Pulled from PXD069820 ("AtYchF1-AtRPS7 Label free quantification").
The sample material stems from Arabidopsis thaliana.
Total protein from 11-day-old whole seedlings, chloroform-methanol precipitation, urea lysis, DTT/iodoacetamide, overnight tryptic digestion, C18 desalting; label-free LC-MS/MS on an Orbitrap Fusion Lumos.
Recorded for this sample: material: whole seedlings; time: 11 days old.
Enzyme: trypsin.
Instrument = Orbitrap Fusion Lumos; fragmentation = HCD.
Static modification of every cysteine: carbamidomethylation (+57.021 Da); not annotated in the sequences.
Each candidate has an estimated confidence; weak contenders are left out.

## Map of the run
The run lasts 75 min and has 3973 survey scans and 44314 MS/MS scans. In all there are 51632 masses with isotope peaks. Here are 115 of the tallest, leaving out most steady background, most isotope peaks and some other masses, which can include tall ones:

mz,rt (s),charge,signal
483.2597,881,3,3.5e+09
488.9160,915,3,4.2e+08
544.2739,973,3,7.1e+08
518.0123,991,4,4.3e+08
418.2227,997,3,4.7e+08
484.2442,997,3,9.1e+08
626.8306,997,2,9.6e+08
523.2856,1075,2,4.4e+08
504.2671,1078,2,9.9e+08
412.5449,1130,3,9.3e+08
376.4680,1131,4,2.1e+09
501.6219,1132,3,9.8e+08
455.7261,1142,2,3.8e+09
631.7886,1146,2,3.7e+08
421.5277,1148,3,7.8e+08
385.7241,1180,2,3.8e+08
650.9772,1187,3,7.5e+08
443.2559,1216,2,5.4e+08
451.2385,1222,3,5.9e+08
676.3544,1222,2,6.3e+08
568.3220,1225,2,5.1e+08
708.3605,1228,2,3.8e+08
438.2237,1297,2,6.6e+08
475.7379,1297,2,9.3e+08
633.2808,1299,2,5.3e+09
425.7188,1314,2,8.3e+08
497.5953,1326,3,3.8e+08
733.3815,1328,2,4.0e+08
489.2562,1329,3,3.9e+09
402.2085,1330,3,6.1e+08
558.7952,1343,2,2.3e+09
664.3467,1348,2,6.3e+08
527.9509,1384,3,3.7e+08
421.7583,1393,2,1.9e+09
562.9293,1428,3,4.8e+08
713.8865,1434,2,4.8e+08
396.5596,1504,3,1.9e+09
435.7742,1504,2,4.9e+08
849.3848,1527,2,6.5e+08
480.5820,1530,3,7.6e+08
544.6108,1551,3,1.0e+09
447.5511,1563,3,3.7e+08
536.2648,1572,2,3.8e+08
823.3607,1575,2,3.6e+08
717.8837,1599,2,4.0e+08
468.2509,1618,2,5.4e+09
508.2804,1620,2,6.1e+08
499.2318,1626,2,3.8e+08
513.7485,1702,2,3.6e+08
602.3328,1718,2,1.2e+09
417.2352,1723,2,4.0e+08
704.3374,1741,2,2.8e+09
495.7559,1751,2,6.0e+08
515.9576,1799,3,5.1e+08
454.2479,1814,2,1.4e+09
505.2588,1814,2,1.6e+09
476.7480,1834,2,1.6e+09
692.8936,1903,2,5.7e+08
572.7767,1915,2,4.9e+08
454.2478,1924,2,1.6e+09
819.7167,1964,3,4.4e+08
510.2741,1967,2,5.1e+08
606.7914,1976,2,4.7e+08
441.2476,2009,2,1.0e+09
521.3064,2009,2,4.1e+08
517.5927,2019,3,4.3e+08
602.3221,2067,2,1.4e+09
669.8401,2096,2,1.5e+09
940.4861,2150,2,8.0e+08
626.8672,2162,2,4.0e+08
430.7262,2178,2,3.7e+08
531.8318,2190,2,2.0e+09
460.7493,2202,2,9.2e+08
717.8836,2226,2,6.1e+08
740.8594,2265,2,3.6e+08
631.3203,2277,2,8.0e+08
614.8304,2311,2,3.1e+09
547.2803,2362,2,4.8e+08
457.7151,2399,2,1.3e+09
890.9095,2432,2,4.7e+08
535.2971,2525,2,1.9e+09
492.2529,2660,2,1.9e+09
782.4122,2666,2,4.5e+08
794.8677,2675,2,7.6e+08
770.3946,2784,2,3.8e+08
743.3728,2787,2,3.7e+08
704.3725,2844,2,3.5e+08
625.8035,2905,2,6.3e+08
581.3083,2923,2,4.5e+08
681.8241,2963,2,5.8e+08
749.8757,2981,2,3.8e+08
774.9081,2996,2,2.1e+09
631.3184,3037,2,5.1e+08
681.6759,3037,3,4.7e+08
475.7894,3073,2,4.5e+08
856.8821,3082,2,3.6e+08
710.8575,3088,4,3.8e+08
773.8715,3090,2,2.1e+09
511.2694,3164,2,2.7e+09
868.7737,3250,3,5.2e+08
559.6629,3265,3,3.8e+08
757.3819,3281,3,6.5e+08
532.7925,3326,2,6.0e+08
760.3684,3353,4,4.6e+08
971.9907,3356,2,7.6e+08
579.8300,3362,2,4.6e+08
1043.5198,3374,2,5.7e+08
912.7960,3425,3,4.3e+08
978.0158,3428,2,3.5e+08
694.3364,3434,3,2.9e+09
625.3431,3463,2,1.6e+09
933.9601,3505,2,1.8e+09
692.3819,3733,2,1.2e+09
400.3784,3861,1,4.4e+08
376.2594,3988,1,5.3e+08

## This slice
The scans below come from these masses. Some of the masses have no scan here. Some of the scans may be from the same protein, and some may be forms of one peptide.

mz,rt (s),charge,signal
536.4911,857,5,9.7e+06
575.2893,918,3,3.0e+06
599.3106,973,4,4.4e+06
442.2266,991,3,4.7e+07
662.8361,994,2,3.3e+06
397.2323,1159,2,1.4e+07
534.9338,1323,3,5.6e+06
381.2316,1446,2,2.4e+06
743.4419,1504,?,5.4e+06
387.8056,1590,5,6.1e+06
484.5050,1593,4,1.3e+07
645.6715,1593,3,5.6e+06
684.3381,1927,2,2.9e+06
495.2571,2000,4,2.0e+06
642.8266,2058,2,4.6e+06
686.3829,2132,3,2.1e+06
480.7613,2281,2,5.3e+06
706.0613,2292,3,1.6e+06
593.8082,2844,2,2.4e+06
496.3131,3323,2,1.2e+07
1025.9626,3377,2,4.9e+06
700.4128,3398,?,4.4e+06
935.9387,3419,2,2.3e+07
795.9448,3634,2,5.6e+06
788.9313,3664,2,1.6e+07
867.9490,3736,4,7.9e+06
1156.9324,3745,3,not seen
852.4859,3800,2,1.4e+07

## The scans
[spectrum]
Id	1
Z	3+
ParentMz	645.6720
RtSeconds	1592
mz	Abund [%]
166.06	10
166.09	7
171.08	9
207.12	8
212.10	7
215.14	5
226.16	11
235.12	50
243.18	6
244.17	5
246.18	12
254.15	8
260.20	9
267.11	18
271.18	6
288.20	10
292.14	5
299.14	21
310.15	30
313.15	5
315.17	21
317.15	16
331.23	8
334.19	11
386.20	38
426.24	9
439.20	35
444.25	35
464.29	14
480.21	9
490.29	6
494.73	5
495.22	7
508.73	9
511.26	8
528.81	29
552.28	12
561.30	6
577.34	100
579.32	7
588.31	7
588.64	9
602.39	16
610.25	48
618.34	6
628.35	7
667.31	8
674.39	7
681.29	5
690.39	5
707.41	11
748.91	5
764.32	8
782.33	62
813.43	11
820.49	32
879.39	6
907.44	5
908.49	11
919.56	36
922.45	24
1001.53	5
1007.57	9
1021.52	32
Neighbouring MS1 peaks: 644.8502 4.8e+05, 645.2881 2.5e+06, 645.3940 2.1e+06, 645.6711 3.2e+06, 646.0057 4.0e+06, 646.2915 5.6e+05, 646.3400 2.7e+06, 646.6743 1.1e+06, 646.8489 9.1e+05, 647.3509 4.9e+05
First choice: TAHEIDDPHVIKDFAVK, 99%
Protein: MLP-like protein 423 (MLP423, Q93VR4)
Ion assignments: 207.12: internal PH-CO | 235.12: internal PH | 246.18: y2 | 267.11: internal HE | 310.15: b3 | 334.19: internal PHV | 439.20: b4 | 464.29: y4 | 495.22: internal HEID | 508.73: b9^2 | 528.81: y9^2 | 552.28: b5 | 561.30: y5-H2O | 577.34: y10^2 | 579.32: y5 | 588.31: y15^3 | 588.64: y15^3+i | 667.31: b6 | 690.39: internal PHVIKD | 707.41: y6 | 748.91: y13^2 | 764.32: b7-H2O | 782.33: b7 | 813.43: y14^2 | 820.49: y7 | 879.39: b8 | 919.56: y8

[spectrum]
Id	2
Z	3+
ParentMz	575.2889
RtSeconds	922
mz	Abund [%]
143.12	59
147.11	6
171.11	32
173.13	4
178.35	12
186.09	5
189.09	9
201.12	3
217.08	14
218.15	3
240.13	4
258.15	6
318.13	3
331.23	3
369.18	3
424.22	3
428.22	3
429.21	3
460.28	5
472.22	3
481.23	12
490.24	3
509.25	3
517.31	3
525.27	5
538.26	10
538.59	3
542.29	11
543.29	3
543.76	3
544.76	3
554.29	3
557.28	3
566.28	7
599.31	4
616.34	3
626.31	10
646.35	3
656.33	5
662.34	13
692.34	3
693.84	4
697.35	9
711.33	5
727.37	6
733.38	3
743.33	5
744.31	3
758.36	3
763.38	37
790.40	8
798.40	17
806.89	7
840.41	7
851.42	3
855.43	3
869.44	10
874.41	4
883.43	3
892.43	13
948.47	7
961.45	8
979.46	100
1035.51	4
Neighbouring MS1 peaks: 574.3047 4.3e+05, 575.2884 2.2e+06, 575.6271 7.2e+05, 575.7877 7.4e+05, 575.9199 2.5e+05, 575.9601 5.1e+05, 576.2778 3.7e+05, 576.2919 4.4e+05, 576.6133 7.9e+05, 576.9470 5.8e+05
First choice: KNDALGQQATATTGGYK, 90%
Protein: Nicalin (At3g44330, A0A654FDL4)
Ion assignments: 147.11: y1 | 424.22: y4 | 428.22: b8^2 | 429.21: b4 | 525.27: y5 | 542.29: b5 | 599.31: b6 | 626.31: y6 | 697.35: y7 | 727.37: b7 | 798.40: y8 | 851.42: y9-H2O | 855.43: b8 | 869.44: y9

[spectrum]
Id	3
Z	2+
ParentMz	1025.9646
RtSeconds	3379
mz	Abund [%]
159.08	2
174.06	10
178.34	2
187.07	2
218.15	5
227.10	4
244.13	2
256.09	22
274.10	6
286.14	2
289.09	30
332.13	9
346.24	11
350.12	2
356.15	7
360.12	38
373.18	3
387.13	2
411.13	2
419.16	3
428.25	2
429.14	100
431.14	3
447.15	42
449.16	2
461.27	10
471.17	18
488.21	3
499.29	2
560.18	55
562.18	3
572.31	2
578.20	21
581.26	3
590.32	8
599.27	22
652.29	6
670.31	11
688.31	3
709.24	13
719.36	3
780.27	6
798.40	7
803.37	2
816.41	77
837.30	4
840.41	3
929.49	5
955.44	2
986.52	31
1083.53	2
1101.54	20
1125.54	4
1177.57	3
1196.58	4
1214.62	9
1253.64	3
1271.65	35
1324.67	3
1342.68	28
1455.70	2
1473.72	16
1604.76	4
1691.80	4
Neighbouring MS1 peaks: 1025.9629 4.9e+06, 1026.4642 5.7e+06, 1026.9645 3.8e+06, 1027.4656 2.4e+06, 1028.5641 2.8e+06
First choice: (+42.01)-MDASMMAGLDGLPEEDKAK, 99%
Protein: Mitochondrial import inner membrane translocase subunit TIM9 (TIM9, Q9XGX9)
Ion assignments: 159.08: internal AS | 174.06: b1 | 187.07: internal DA | 218.15: y2 | 227.10: internal PE | 244.13: internal DK | 256.09: internal DAS-H2O | 274.10: internal DAS | 286.14: internal GLD | 289.09: b2 | 332.13: a3 | 346.24: y3 | 350.12: internal SMM | 356.15: internal PEE | 360.12: b3 | 419.16: a4 | 429.14: b4-H2O | 447.15: b4 | 461.27: y4 | 471.17: internal PEED | 560.18: b5-H2O | 572.31: y5-H2O | 578.20: b5 | 590.32: y5 | 599.27: internal PEEDK | 670.31: internal PEEDKA | 709.24: b6 | 719.36: y6 | 780.27: b7 | 798.40: y7-H2O | 816.41: y7 | 837.30: b8 | 929.49: y8 | 986.52: y9 | 1083.53: y10-H2O | 1101.54: y10 | 1214.62: y11 | 1253.64: y12-H2O | 1271.65: y12 | 1324.67: y13-H2O | 1342.68: y13 | 1455.70: y14-H2O | 1473.72: y14 | 1604.76: y15 | 1691.80: y16

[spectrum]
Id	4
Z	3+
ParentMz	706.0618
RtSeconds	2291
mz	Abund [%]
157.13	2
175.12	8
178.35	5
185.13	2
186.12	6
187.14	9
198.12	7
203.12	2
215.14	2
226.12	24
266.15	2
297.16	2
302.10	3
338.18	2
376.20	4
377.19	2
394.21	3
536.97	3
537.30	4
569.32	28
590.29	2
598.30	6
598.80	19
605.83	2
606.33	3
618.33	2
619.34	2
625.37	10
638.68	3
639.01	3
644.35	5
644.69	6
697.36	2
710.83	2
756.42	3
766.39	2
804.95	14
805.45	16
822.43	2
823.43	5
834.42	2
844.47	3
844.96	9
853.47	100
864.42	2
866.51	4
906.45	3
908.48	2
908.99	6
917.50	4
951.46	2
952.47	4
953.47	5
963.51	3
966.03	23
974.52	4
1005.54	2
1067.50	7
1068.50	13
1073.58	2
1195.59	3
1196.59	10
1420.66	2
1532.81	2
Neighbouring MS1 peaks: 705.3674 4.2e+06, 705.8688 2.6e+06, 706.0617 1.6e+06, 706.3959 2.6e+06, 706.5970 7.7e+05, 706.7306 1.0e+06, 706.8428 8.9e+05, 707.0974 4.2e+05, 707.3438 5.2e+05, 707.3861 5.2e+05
First choice: GKPQPPFDQVRPALPALER, 90%
Protein: Importin subunit alpha-2 (IMPA2, F4JL11)
Ion assignments: 157.13: internal AL-CO | 175.12: y1 | 185.13: internal AL | 186.12: b2 | 198.12: internal PQ-CO | 226.12: internal PQ | 266.15: b3-NH3 | 394.21: b4-NH3 | 625.37: y11^2 | 644.35: y17^3 | 644.69: y17^3+i | 756.42: y13^2 | 804.95: y14^2 | 805.45: y14^2+i | 844.47: y15-H2O^2 | 844.96: y15-NH3^2 | 853.47: y15^2 | 866.51: y8 | 908.99: y16-NH3^2 | 917.50: y16^2 | 966.03: y17^2

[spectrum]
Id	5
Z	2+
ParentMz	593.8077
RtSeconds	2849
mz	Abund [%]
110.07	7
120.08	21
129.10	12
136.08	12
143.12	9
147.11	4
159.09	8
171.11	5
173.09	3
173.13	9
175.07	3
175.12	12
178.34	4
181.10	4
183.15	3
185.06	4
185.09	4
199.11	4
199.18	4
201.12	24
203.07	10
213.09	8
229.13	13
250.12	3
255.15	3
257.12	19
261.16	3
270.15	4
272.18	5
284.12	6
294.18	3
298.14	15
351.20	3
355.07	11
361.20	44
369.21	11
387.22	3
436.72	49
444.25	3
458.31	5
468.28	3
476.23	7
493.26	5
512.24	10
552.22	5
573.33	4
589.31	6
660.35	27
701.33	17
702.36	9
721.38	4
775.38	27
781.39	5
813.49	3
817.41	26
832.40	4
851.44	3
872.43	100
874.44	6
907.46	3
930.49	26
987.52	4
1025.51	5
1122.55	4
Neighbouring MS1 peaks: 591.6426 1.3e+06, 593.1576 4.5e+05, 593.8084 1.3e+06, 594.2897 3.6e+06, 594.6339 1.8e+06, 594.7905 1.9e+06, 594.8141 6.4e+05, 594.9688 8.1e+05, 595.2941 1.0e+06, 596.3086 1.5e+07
First choice: (+43.01)-GGVIDEDALVR, 65%
Protein: D-3-phosphoglycerate dehydrogenase 1, chloroplastic (PGDH1, O49485) (or a close relative), if the peptide is right
Ion assignments: 175.12: y1 | 229.13: a3 | 257.12: b3 | 458.31: y4 | 573.33: y5 | 817.41: y7 | 930.49: y8

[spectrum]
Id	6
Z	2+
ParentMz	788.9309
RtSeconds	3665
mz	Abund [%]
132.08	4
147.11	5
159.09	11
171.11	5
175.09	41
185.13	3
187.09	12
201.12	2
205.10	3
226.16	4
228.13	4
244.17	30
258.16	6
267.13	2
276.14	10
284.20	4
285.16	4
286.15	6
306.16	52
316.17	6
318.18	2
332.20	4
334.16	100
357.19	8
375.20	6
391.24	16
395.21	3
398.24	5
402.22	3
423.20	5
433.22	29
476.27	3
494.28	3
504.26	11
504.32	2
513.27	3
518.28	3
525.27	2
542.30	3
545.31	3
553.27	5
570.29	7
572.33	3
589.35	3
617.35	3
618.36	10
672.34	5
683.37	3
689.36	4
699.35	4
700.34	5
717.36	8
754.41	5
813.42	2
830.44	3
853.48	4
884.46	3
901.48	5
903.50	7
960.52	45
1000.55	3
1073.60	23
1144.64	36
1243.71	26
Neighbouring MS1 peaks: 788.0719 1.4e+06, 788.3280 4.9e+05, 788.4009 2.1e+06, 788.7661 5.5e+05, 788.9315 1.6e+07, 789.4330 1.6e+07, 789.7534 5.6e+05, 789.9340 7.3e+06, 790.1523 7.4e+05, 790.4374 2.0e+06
First choice: FWVALGDGINLFPK, 99%
Protein: MLP-like protein 423 (MLP423, Q93VR4)
Ion assignments: 147.11: y1 | 159.09: imm. W | 171.11: internal VA | 185.13: internal AL | 226.16: y2-H2O | 228.13: internal IN | 244.17: y2 | 258.16: internal WV-CO | 284.20: internal VAL | 285.16: internal GIN | 286.15: internal WV | 306.16: a2 | 334.16: b2 | 357.19: internal WVA | 375.20: internal NLF | 391.24: y3 | 398.24: internal GINL | 433.22: b3 | 476.27: a4 | 504.26: b4 | 504.32: y4 | 589.35: a5 | 617.35: b5 | 618.36: y5 | 903.50: y8 | 960.52: y9 | 1073.60: y10 | 1144.64: y11 | 1243.71: y12

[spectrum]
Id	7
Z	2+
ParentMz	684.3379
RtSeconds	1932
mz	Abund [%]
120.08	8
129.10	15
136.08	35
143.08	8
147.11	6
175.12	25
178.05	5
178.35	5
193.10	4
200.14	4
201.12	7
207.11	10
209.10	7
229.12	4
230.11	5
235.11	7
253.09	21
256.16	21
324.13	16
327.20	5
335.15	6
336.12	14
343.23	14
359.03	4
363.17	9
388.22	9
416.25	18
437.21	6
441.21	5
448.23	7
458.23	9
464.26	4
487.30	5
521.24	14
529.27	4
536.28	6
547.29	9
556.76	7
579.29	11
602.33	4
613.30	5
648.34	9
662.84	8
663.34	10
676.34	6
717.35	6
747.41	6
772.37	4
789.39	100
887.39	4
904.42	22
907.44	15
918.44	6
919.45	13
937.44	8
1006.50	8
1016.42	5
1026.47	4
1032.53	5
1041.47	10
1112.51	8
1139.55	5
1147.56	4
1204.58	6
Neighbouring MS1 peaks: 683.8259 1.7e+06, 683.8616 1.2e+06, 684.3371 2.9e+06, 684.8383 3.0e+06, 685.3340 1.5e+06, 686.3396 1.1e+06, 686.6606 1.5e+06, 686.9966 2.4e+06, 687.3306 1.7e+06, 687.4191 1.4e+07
First choice: (+43.01)-VIAHDPYAPADR, 90%
Protein: D-3-phosphoglycerate dehydrogenase 1, chloroplastic (PGDH1, O49485)
Ion assignments: 136.08: imm. Y | 143.08: b1 | 175.12: y1 | 207.11: internal YA-CO | 209.10: internal AH | 235.11: internal YA | 253.09: internal HD | 256.16: b2 | 324.13: internal AHD | 327.20: b3 | 437.21: internal IAHD | 441.21: y4-NH3 | 458.23: y4 | 464.26: b4 | 521.24: y9^2 | 529.27: y5 | 556.76: y10^2 | 579.29: b5 | 613.30: y11^2 | 676.34: b6 | 772.37: y7-NH3 | 789.39: y7 | 887.39: y8-NH3 | 904.42: y8 | 1041.47: y9 | 1112.51: y10

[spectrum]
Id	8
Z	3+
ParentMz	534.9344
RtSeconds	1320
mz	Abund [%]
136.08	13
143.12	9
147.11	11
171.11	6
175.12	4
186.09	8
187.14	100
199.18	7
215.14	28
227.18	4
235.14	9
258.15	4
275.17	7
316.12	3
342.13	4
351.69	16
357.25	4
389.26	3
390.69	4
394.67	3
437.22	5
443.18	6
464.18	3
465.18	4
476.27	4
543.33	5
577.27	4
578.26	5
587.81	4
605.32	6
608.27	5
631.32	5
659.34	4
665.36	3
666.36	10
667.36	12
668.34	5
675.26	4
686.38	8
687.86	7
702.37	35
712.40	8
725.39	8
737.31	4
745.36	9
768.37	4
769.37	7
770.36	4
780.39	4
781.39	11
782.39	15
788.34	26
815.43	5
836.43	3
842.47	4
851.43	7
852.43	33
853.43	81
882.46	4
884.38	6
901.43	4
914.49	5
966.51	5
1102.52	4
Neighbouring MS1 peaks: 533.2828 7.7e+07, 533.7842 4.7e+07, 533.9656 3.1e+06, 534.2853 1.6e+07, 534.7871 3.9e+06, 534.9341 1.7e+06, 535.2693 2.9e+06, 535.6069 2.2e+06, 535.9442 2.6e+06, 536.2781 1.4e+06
First choice: LGDSKGDDIPEDTIK, 99%
Protein: La protein 1 (LA1, Q93ZV7)
Ion assignments: 143.12: a2 | 147.11: y1 | 171.11: b2 | 258.15: a3 | 342.13: internal PED | 351.69: y6^2 | 394.67: b8^2 | 443.18: internal PEDT | 476.27: y4 | 605.32: y5 | 659.34: y12^2 | 702.37: y6 | 745.36: y14^2 | 788.34: b8 | 901.43: b9 | 1102.52: y10

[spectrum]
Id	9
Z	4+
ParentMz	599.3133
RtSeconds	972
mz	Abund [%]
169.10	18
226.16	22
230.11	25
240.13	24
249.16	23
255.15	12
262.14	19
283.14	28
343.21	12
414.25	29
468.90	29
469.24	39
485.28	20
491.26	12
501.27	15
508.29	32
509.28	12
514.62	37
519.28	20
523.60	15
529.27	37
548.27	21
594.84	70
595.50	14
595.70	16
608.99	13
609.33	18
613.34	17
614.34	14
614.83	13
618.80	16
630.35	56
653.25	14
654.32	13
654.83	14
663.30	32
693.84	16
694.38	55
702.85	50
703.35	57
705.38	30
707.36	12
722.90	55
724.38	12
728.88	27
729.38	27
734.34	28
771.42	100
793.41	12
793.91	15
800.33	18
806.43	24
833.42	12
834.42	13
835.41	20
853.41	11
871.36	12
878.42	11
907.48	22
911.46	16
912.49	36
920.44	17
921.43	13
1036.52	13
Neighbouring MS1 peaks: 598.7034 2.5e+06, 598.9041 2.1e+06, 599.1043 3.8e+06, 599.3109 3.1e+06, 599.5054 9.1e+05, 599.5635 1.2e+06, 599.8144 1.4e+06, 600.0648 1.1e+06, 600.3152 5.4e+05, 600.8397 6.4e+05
First choice: EDTPKPGQPGQAPRPAGPGAAAAPR, 90%
Protein: Small ribosomal subunit protein eS26y (RPS26A, P49206)
Ion assignments: 240.13: internal AAP | 255.15: y2-NH3 | 283.14: internal PGQ | 343.21: y3 | 414.25: y4 | 485.28: y5 | 508.29: internal PKPGQ | 514.62: y17^3 | 594.84: y13^2 | 613.34: y7 | 630.35: y14^2 | 694.38: y15^2 | 722.90: y16^2 | 771.42: y17^2 | 834.42: b17-NH3^2 | 853.41: b8 | 912.49: y20^2

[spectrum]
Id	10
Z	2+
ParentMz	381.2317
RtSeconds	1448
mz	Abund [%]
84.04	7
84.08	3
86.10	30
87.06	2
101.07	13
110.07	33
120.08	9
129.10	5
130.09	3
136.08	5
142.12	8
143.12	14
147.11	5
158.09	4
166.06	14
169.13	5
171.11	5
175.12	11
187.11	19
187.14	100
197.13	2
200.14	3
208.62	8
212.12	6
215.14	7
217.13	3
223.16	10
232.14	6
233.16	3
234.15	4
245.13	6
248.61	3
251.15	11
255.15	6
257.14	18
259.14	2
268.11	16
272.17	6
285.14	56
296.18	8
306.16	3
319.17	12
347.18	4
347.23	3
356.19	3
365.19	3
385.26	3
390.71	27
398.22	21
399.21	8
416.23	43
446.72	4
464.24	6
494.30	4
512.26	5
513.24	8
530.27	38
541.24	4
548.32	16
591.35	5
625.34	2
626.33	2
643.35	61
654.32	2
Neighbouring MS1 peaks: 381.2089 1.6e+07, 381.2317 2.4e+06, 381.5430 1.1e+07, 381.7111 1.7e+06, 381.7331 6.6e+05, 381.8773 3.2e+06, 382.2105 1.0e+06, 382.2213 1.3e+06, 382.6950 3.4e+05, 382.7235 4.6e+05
First choice: VAPFLSK, 90%
Protein: Nicalin (At3g44330, A0A654FDL4)
Ion assignments: 84.08: imm. K-NH3 | 86.10: imm. L/I | 120.08: imm. F | 129.10: y1-H2O | 130.09: y1-NH3 | 143.12: a2 | 147.11: y1 | 171.11: b2 | 234.15: y2 | 296.18: y5^2 | 347.23: y3 | 494.30: y4 | 591.35: y5

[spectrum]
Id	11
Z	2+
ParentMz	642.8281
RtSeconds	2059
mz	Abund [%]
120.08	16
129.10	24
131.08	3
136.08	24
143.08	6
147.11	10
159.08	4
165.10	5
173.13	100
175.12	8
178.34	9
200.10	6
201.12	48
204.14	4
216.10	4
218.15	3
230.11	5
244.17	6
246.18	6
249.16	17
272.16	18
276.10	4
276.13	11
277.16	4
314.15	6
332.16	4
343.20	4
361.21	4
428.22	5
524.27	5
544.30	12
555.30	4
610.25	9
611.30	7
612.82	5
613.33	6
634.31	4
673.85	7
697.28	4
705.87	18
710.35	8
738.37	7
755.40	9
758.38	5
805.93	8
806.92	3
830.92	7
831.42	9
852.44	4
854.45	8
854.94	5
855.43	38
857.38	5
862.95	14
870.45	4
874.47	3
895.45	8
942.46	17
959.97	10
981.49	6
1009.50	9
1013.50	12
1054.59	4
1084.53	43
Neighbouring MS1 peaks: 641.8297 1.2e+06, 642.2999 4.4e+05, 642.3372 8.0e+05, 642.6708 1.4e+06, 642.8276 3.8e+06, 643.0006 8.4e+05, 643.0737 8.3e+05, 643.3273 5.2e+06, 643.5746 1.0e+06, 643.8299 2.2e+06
First choice: TVAASPFSYDVK, 99%
Protein: La protein 1 (LA1, Q93ZV7)
Ion assignments: 120.08: imm. F | 129.10: y1-H2O | 131.08: internal AS-CO | 136.08: imm. Y | 143.08: internal AA | 147.11: y1 | 159.08: internal AS | 173.13: a2 | 201.12: b2 | 230.11: internal AAS | 244.17: a3 | 246.18: y2 | 272.16: b3 | 314.15: internal SPF-H2O | 332.16: internal SPF | 343.20: b4 | 361.21: y3 | 428.22: y7^2 | 524.27: y4 | 610.25: internal PFSYD | 611.30: y5 | 634.31: precursor-NH3^2 | 758.38: y6 | 855.43: y7 | 942.46: y8 | 1013.50: y9 | 1084.53: y10

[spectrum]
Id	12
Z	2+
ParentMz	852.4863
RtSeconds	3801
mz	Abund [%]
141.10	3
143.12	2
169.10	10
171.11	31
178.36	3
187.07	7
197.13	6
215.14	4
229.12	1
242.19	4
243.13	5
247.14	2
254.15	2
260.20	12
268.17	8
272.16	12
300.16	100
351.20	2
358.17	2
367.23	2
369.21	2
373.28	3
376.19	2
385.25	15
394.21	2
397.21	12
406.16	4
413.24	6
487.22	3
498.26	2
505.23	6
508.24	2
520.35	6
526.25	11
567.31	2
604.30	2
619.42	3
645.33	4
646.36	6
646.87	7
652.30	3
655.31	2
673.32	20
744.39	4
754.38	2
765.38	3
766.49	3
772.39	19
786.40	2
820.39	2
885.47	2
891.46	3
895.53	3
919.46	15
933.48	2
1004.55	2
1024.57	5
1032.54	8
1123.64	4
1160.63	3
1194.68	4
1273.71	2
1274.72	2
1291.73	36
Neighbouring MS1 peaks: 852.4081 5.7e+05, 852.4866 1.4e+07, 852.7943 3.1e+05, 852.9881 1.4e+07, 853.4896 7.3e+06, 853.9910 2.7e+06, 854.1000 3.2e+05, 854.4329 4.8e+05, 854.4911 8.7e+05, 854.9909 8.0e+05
First choice: IGEIPAVEEFVFLKL, 99%
Protein: D-3-phosphoglycerate dehydrogenase 1, chloroplastic (PGDH1, O49485)
Ion assignments: 141.10: internal PA-CO | 143.12: a2 | 169.10: internal PA | 171.11: b2 | 187.07: internal GE | 215.14: internal EI-CO | 229.12: internal VE | 242.19: y2-H2O | 243.13: internal EI | 247.14: internal FV | 260.20: y2 | 268.17: internal PAV | 272.16: a3 | 300.16: b3 | 373.28: y3 | 376.19: internal EFV | 385.25: a4 | 394.21: internal FVF | 397.21: internal GEIP | 406.16: internal EEF | 413.24: b4 | 505.23: internal VEEF | 520.35: y4 | 526.25: internal PAVEE | 619.42: y5 | 646.36: y11^2 | 646.87: y11^2+i | 673.32: internal PAVEEF | 766.49: y6 | 895.53: y7 | 1024.57: y8 | 1123.64: y9 | 1194.68: y10 | 1291.73: y11

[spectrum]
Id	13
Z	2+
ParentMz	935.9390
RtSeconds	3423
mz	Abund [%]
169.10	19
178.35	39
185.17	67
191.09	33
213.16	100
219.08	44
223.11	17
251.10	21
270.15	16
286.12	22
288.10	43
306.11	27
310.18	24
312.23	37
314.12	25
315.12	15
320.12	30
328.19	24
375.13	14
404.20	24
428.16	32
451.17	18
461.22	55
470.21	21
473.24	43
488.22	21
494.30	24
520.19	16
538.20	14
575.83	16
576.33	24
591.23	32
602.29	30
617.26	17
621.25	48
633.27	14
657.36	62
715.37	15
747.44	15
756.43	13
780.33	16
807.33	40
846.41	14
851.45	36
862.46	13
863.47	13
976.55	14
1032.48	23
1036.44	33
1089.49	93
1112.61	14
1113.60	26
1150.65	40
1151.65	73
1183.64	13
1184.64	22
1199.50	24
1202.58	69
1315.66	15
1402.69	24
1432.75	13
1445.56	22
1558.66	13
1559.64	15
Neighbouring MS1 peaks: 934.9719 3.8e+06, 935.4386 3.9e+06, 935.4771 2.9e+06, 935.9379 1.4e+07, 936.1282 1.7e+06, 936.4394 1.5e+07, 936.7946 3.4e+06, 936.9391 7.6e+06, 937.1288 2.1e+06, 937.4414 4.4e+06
First choice: SMSYSIIGGEMLEYYK, 99%
Protein: MLP-like protein 423 (MLP423, Q93VR4)
Ion assignments: 191.09: a2 | 219.08: b2 | 288.10: b3-H2O | 306.11: b3 | 310.18: y2 | 375.13: internal GGEM | 451.17: b4-H2O | 473.24: y3 | 538.20: b5-H2O | 602.29: y4 | 715.37: y5 | 846.41: y6 | 1032.48: y8 | 1089.49: y9 | 1202.58: y10 | 1315.66: y11 | 1402.69: y12
Likely interfering peptide: LVVLDMYTQWCGPCK [z=2] - 213.16: b2 | 312.23: b3 | 404.20: y3 | 461.22: y4 | 621.25: y5 | 807.33: y6 | 1036.44: y8 | 1199.50: y9 | 1445.56: y11 | 1558.66: y12

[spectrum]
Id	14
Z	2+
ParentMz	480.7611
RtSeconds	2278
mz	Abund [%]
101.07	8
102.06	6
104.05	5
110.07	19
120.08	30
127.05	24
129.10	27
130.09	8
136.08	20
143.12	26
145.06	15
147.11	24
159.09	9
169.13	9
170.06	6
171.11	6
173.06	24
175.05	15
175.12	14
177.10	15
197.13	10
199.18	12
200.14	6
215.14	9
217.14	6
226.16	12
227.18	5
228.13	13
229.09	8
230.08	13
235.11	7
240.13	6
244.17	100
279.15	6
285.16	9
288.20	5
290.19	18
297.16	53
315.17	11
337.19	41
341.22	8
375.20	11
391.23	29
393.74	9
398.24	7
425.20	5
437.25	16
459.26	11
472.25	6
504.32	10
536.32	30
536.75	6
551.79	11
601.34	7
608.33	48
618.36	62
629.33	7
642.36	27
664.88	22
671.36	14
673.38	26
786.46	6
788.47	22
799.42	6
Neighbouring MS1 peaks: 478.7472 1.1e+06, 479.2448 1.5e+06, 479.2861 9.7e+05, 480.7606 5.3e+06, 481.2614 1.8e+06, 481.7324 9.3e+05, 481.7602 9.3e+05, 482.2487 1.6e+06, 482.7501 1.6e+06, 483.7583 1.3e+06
Against scan 6, this peptide measures about 616.34 Da lighter. The peaks in common include that scan's y1, y2, y3, y4 and y5.
First choice: GDGINLFPK, 99%
Protein: MLP-like protein 423 (MLP423, Q93VR4)
Ion assignments: 120.08: imm. F | 129.10: y1-H2O | 130.09: y1-NH3 | 145.06: a2 | 147.11: y1 | 173.06: b2 | 226.16: y2-H2O | 230.08: b3 | 244.17: y2 | 285.16: internal GIN | 341.22: internal INL | 375.20: internal NLF | 391.23: y3 | 398.24: internal GINL | 472.25: precursor-NH3^2 | 504.32: y4 | 601.34: y5-NH3 | 618.36: y5 | 788.47: y7

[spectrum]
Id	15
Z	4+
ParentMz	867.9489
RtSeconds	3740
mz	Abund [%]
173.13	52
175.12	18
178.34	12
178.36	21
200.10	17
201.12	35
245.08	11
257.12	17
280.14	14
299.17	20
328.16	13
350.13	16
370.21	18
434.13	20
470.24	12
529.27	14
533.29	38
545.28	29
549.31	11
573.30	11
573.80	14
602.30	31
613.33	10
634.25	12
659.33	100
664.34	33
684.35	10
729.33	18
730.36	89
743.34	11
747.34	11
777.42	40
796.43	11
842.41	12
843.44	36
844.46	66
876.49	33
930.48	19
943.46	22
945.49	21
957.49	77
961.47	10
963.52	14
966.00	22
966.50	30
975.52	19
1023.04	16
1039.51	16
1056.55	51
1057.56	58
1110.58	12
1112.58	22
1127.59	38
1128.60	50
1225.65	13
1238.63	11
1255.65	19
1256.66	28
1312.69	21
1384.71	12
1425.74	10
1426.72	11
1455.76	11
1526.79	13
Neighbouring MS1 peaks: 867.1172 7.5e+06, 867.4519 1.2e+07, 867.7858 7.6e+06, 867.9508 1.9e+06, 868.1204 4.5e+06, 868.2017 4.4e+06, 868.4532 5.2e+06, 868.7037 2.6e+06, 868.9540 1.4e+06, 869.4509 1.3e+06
First choice: AHAIGVDLVSFDEALATADFISLHMPLTPTTSK, 99%
Protein: D-3-phosphoglycerate dehydrogenase 1, chloroplastic (PGDH1, O49485)
Ion assignments: 280.14: b3 | 350.13: internal SFD | 533.29: y5 | 549.31: b6 | 664.34: b7 | 777.42: b8 | 844.46: y8 | 876.49: b9 | 930.48: y17^2 | 963.52: b10 | 966.00: y18^2 | 966.50: y18^2+i | 975.52: y9 | 1110.58: b11 | 1112.58: y10 | 1225.65: y11 | 1238.63: b24-H2O^2 | 1312.69: y12

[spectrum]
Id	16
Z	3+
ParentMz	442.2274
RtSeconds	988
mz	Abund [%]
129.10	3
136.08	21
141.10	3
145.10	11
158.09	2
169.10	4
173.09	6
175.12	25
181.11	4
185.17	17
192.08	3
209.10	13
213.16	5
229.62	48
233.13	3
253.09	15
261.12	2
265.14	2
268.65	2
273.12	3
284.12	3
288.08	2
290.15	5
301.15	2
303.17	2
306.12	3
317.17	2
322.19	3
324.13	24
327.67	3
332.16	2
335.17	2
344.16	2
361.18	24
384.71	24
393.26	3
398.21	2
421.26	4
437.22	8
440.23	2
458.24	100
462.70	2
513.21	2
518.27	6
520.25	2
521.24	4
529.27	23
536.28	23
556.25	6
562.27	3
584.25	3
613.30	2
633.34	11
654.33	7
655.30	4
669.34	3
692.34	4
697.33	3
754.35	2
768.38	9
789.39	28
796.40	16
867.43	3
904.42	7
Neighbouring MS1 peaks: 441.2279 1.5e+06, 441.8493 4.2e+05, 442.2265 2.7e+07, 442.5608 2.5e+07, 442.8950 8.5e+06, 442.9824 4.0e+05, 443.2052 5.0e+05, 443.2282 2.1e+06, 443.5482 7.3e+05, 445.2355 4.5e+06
Relative to scan 7, the neutral mass is about 43.00 Da lighter. Recurring here: that scan's y1, y4, y5, y7, y8, y9^2 and y11^2. Shifted by that mass: that scan's b2 to 213.16, b4 to 421.26, b5 to 536.28, b6 to 633.34.
First choice: VIAHDPYAPADR, 99%
Protein: D-3-phosphoglycerate dehydrogenase 1, chloroplastic (PGDH1, O49485)
Ion assignments: 136.08: imm. Y | 141.10: internal AP-CO | 158.09: y1-NH3 | 169.10: internal AP | 175.12: y1 | 181.11: internal AH-CO | 185.17: a2 | 209.10: internal AH | 213.16: b2 | 229.62: y4^2 | 233.13: internal PY-CO | 253.09: internal HD | 261.12: internal PY | 265.14: y5^2 | 268.65: b5^2 | 273.12: y2-NH3 | 284.12: internal PAD | 290.15: y2 | 317.17: b6^2 | 322.19: internal IAH | 324.13: internal AHD | 332.16: internal PYA | 344.16: y3-NH3 | 361.18: y3 | 393.26: a4 | 421.26: b4 | 437.22: internal IAHD | 440.23: y4-H2O | 458.24: y4 | 513.21: internal HDPY | 518.27: b10^2 | 521.24: y9^2 | 529.27: y5 | 536.28: b5 | 613.30: y11^2 | 633.34: b6 | 692.34: y6 | 789.39: y7 | 796.40: b7 | 867.43: b8 | 904.42: y8

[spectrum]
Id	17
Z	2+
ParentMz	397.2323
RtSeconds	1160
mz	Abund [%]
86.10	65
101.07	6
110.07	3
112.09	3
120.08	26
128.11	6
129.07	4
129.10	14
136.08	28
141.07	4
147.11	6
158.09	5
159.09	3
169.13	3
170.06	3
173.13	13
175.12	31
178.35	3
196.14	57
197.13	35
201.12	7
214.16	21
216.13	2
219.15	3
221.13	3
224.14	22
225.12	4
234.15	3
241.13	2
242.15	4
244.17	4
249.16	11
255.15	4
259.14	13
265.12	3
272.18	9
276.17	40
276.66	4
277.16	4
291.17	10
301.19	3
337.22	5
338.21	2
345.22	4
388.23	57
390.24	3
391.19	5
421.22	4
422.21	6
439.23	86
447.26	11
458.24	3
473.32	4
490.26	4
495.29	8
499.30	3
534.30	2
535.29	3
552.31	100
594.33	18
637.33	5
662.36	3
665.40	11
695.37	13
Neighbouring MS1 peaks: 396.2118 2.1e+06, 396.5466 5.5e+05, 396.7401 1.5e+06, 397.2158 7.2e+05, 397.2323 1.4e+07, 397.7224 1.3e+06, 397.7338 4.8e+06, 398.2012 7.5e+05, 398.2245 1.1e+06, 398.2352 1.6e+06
First choice: none found
Several fragments fit a peptide of similar m/z: VTFGVGSK [z=2] - 147.11: y1 | 201.12: b2 | 234.15: y2 | 291.17: y3 | 390.24: y4 | 447.26: y5 | 594.33: y6 | 695.37: y7

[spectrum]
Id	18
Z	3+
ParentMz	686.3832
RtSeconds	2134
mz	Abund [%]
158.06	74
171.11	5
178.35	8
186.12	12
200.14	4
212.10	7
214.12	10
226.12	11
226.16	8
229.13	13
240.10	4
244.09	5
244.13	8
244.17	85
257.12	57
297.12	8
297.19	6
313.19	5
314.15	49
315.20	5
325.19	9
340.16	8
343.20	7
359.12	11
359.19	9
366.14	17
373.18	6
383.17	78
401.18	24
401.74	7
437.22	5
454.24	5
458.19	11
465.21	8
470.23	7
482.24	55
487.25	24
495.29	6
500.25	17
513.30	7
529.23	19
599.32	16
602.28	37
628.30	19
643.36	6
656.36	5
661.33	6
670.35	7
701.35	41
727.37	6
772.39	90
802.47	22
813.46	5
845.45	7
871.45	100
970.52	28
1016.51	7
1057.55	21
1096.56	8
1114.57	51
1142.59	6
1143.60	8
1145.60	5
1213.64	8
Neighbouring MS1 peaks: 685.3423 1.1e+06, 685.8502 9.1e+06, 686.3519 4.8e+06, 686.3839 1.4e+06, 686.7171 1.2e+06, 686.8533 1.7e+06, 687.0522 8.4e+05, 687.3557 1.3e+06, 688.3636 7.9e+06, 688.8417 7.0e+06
First choice: KQAIMAIGVDDIPSKETLK, 90%
Protein: D-3-phosphoglycerate dehydrogenase 1, chloroplastic (PGDH1, O49485)
Ion assignments: 401.74: y7^2 | 643.36: b6 | 802.47: y7 | 813.46: b8 | 1142.59: b11 | 1145.60: y10

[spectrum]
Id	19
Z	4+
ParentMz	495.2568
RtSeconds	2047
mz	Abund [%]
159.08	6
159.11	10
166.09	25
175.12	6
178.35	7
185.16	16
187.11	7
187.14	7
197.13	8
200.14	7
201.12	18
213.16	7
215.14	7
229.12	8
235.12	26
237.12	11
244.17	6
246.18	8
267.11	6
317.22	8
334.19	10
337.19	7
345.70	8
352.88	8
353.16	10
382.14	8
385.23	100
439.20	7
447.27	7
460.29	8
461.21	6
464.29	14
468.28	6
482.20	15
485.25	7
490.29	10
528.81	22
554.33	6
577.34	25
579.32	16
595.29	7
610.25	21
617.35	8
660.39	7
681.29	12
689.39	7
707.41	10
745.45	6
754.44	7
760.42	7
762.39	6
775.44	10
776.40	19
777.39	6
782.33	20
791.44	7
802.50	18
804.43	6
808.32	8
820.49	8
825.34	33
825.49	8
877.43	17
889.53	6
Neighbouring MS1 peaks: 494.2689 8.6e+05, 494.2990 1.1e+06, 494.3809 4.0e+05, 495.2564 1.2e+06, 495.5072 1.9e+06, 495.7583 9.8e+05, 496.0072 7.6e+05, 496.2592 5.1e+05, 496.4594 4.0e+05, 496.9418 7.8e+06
Against scan 1, the neutral mass is about 43.00 Da heavier. Shared peaks include scan 1's y2, y4, y5, y6, y7, y9^2 and y10^2. Moved by the same mass: that scan's b3 to 353.16, b4 to 482.20, b5 to 595.29, b7 to 825.34.
First choice: (+43.01)-TAHEIDDPHVIKDFAVK, 80%
Protein: MLP-like protein 423 (MLP423, Q93VR4), if the peptide is right
Ion assignments: 159.11: y3^2 | 185.16: internal VI-CO | 201.12: internal ID-CO | 213.16: internal VI | 229.12: internal ID | 235.12: internal PH | 246.18: y2 | 267.11: internal HE | 317.22: y3 | 334.19: internal PHV | 345.70: y6-NH3^2 | 352.88: y9^3 | 353.16: b3 | 385.23: y10^3 | 447.27: internal PHVI | 460.29: y8^2 | 464.29: y4 | 482.20: b4 | 528.81: y9^2 | 577.34: y10^2 | 579.32: y5 | 595.29: b5 | 707.41: y6 | 804.43: y14-H2O^2 | 820.49: y7 | 825.34: b7

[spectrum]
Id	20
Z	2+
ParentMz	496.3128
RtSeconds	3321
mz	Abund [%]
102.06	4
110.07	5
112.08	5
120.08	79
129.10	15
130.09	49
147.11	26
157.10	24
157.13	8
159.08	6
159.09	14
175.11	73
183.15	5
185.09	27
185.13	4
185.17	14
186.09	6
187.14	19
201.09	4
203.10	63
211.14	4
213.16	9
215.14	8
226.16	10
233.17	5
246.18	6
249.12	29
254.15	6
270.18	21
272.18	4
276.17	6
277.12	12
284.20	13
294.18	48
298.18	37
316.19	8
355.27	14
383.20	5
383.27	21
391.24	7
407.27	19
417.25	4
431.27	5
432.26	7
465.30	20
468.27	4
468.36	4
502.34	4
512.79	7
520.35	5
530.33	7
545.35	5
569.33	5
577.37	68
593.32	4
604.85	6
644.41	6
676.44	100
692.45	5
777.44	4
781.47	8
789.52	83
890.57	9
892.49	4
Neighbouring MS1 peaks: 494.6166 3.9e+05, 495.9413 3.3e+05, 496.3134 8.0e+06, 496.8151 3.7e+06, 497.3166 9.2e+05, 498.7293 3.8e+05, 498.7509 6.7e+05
First choice: GLIISFTLK, 80%
Protein: La protein 1 (LA1, Q93ZV7), if the peptide is right
Ion assignments: 120.08: imm. F | 129.10: y1-H2O | 130.09: y1-NH3 | 147.11: y1 | 284.20: b3 | 298.18: y5^2
Likely interfering peptide: FEALGWHVIWVK [z=3] - 246.18: y2 | 277.12: b2 | 432.26: y3 | 545.35: y4 | 644.41: y5 | 781.47: y6

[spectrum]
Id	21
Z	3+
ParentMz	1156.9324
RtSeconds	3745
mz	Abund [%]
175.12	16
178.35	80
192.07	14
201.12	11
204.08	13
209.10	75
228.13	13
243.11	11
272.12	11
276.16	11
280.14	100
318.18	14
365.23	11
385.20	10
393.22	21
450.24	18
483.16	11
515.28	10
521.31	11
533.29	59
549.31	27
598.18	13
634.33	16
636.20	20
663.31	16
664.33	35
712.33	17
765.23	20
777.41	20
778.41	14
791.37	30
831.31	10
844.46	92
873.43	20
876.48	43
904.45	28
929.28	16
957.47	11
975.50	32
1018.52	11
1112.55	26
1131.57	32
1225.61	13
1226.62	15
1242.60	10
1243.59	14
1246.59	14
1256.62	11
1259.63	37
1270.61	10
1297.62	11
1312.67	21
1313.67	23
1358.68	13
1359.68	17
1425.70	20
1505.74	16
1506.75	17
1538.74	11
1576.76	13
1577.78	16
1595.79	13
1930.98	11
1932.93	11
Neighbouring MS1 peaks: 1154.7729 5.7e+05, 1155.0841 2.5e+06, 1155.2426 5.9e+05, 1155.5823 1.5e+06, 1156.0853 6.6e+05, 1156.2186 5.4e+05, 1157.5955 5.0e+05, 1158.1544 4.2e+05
The same neutral mass as scan 15, in a different charge state and at about the same time. The peaks in common include that scan's b6, b7, b8, b9, y5, y8, y9 and y12.
First choice: AHAIGVDLVSFDEALATADFISLHMPLTPTTSK, 90%
Protein: D-3-phosphoglycerate dehydrogenase 1, chloroplastic (PGDH1, O49485)
Ion assignments: 201.12: internal IS | 209.10: b2 | 272.12: internal GVD | 280.14: b3 | 365.23: a4 | 385.20: internal IGVD | 393.22: b4 | 450.24: b5 | 515.28: y5-H2O | 521.31: a6 | 533.29: y5 | 549.31: b6 | 634.33: y6 | 664.33: b7 | 777.41: b8 | 778.41: y14-NH3^2 | 844.46: y8 | 876.48: b9 | 957.47: y18-NH3^2 | 975.50: y9 | 1112.55: y10 | 1225.61: b12 | 1226.62: b12+i | 1312.67: y12 | 1313.67: y12+i | 1425.70: b14 | 1538.74: b15 | 1930.98: y18

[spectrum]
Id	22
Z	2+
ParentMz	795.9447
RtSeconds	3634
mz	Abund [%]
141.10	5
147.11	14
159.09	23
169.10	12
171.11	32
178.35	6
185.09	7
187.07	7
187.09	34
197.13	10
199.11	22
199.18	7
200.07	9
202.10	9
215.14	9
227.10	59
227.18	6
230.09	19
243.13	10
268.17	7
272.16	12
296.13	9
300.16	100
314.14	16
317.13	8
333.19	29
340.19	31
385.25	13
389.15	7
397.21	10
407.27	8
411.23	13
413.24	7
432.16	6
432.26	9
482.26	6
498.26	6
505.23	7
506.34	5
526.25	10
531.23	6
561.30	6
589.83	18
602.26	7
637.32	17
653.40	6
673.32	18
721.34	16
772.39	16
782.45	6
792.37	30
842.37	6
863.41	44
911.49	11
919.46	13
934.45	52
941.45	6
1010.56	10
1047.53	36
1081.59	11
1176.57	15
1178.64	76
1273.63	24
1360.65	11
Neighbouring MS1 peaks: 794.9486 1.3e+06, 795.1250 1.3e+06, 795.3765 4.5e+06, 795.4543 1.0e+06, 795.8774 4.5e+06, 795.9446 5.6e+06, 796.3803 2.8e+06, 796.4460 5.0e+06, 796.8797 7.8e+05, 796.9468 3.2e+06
Compared with scan 12, the neutral mass is about 113.08 Da lighter. Recurring here: that scan's b2, b3 and b4. Moved by the same mass: that scan's y2 to 147.11 (y1 here), y4 to 407.27 (y3 here), y5 to 506.34 (y4 here), y6 to 653.40 (y5 here), y7 to 782.45 (y6 here).
First choice: IGEIPAVEEFVFLK, 99%
Protein: D-3-phosphoglycerate dehydrogenase 1, chloroplastic (PGDH1, O49485)
Ion assignments: 147.11: y1 | 171.11: b2 | 268.17: internal PAV | 272.16: a3 | 300.16: b3 | 340.19: internal EIP | 385.25: a4 | 397.21: internal GEIP | 407.27: y3 | 411.23: internal EIPA | 413.24: b4 | 505.23: internal VEEF | 506.34: y4 | 526.25: internal PAVEE | 589.83: y10^2 | 653.40: y5 | 673.32: internal PAVEEF | 782.45: y6 | 911.49: y7 | 1010.56: y8 | 1081.59: y9 | 1178.64: y10

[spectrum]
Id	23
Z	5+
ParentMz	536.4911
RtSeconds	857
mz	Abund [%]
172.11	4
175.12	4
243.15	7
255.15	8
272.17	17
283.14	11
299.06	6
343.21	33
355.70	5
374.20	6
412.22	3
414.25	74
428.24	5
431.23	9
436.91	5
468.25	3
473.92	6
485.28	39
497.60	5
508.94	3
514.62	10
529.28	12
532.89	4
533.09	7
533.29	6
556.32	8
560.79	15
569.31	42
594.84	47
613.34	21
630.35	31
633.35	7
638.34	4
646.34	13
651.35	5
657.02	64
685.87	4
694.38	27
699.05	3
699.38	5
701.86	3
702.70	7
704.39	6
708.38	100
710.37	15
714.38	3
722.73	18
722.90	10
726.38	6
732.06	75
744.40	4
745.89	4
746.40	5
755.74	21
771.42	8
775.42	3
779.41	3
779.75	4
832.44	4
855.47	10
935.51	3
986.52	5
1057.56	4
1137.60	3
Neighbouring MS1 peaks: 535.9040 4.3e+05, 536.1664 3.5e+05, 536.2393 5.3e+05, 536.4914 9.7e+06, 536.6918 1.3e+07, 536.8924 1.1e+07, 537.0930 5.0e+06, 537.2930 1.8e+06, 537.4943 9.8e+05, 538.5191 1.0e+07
Against scan 9, the neutral mass is about 284.20 Da heavier. Recurring here: that scan's y5, y7, y13^2, y14^2, y15^2, y16^2, y17^2 and y17^3. Shifted by that mass: that scan's b8 to 1137.60 (b10 here).
First choice: RKEDTPKPGQPGQAPRPAGPGAAAAPR, 99%
Protein: Small ribosomal subunit protein eS26y (RPS26A, P49206)
Ion assignments: 172.11: y3^2 | 175.12: y1 | 243.15: y5^2 | 255.15: y2-NH3 | 272.17: y2 | 283.14: internal PGQ | 343.21: y3 | 355.70: y8^2 | 412.22: b11^3 | 414.25: b3 | 428.24: b7^2 | 431.23: b12^3 | 473.92: b13^3 | 485.28: y5 | 497.60: b14^3 | 514.62: y17^3 | 529.28: b4 | 532.89: precursor-H2O^5 | 533.09: precursor-NH3^5 | 533.29: precursor-NH3^5+i | 556.32: y6 | 560.79: b10-NH3^2 | 569.31: b10^2 | 594.84: y13^2 | 613.34: y7 | 630.35: y14^2 | 646.34: b12^2 | 657.02: b19^3 | 685.87: y15-NH3^2 | 694.38: y15^2 | 701.86: b13-NH3^2 | 708.38: b21^3 | 710.37: b13^2 | 714.38: y16-NH3^2 | 722.90: y16^2 | 732.06: b22^3 | 745.89: b14^2 | 746.40: b14^2+i | 755.74: b23^3 | 771.42: y17^2 | 779.41: b24^3 | 779.75: b24^3+i | 855.47: b7 | 935.51: y11 | 1137.60: b10

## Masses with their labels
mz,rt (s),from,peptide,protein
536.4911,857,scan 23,RKEDTPKPGQPGQAPRPAGPGAAAAPR,RPS26A
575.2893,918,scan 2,KNDALGQQATATTGGYK,Nicalin (A0A654FDL4)
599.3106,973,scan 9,EDTPKPGQPGQAPRPAGPGAAAAPR,RPS26A
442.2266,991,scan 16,VIAHDPYAPADR,PGDH1
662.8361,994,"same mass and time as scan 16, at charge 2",VIAHDPYAPADR,PGDH1
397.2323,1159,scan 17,unknown,-
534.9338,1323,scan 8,LGDSKGDDIPEDTIK,LA1
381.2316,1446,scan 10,VAPFLSK,Nicalin (A0A654FDL4)
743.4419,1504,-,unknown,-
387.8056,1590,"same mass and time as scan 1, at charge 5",TAHEIDDPHVIKDFAVK,MLP423
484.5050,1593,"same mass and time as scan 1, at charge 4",TAHEIDDPHVIKDFAVK,MLP423
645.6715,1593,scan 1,TAHEIDDPHVIKDFAVK,MLP423
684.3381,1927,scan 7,(+43.01)-VIAHDPYAPADR,PGDH1
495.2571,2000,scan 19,(+43.01)-TAHEIDDPHVIKDFAVK (uncertain),"MLP423, if the peptide is right"
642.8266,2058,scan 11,TVAASPFSYDVK,LA1
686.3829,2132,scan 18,KQAIMAIGVDDIPSKETLK,PGDH1
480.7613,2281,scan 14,GDGINLFPK,MLP423
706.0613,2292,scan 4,GKPQPPFDQVRPALPALER,IMPA2
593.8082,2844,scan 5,(+43.01)-GGVIDEDALVR (uncertain),"PGDH1 (or a close relative), if the peptide is right"
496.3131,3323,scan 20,GLIISFTLK (uncertain),"LA1, if the peptide is right"
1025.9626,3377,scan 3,(+42.01)-MDASMMAGLDGLPEEDKAK,TIM9
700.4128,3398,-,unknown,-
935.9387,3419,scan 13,SMSYSIIGGEMLEYYK,MLP423
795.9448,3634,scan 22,IGEIPAVEEFVFLK,PGDH1
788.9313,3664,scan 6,FWVALGDGINLFPK,MLP423
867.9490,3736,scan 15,AHAIGVDLVSFDEALATADFISLHMPLTPTTSK,PGDH1
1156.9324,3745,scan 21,AHAIGVDLVSFDEALATADFISLHMPLTPTTSK,PGDH1
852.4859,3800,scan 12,IGEIPAVEEFVFLKL,PGDH1

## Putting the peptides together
- Scans 1, 6, 13 and 14: 4 peptides of MLP-like protein 423 (MLP423, Q93VR4). These scans cover residues 20-33, 83-98 and 124-140 of its 155 residues. Scan 19 may belong here too.
- Scans 2 and 10: 2 peptides of Nicalin (At3g44330, A0A654FDL4). These scans cover residues 172-188 and 465-471 of its 565 residues.
- Scans 7, 12, 15, 16, 18, 21 and 22: 5 peptides of D-3-phosphoglycerate dehydrogenase 1, chloroplastic (PGDH1, O49485). These scans cover residues 226-270, 569-587 and 589-603 of its 603 residues. Scan 5 may belong here too.
- Scans 8 and 11: 2 peptides of La protein 1 (LA1, Q93ZV7). These scans cover residues 62-76 and 117-128 of its 433 residues. Scan 20 may belong here too.
- Scans 9 and 23: 2 peptides of Small ribosomal subunit protein eS26y (RPS26A, P49206). These scans cover residues 104-130 of its 131 residues.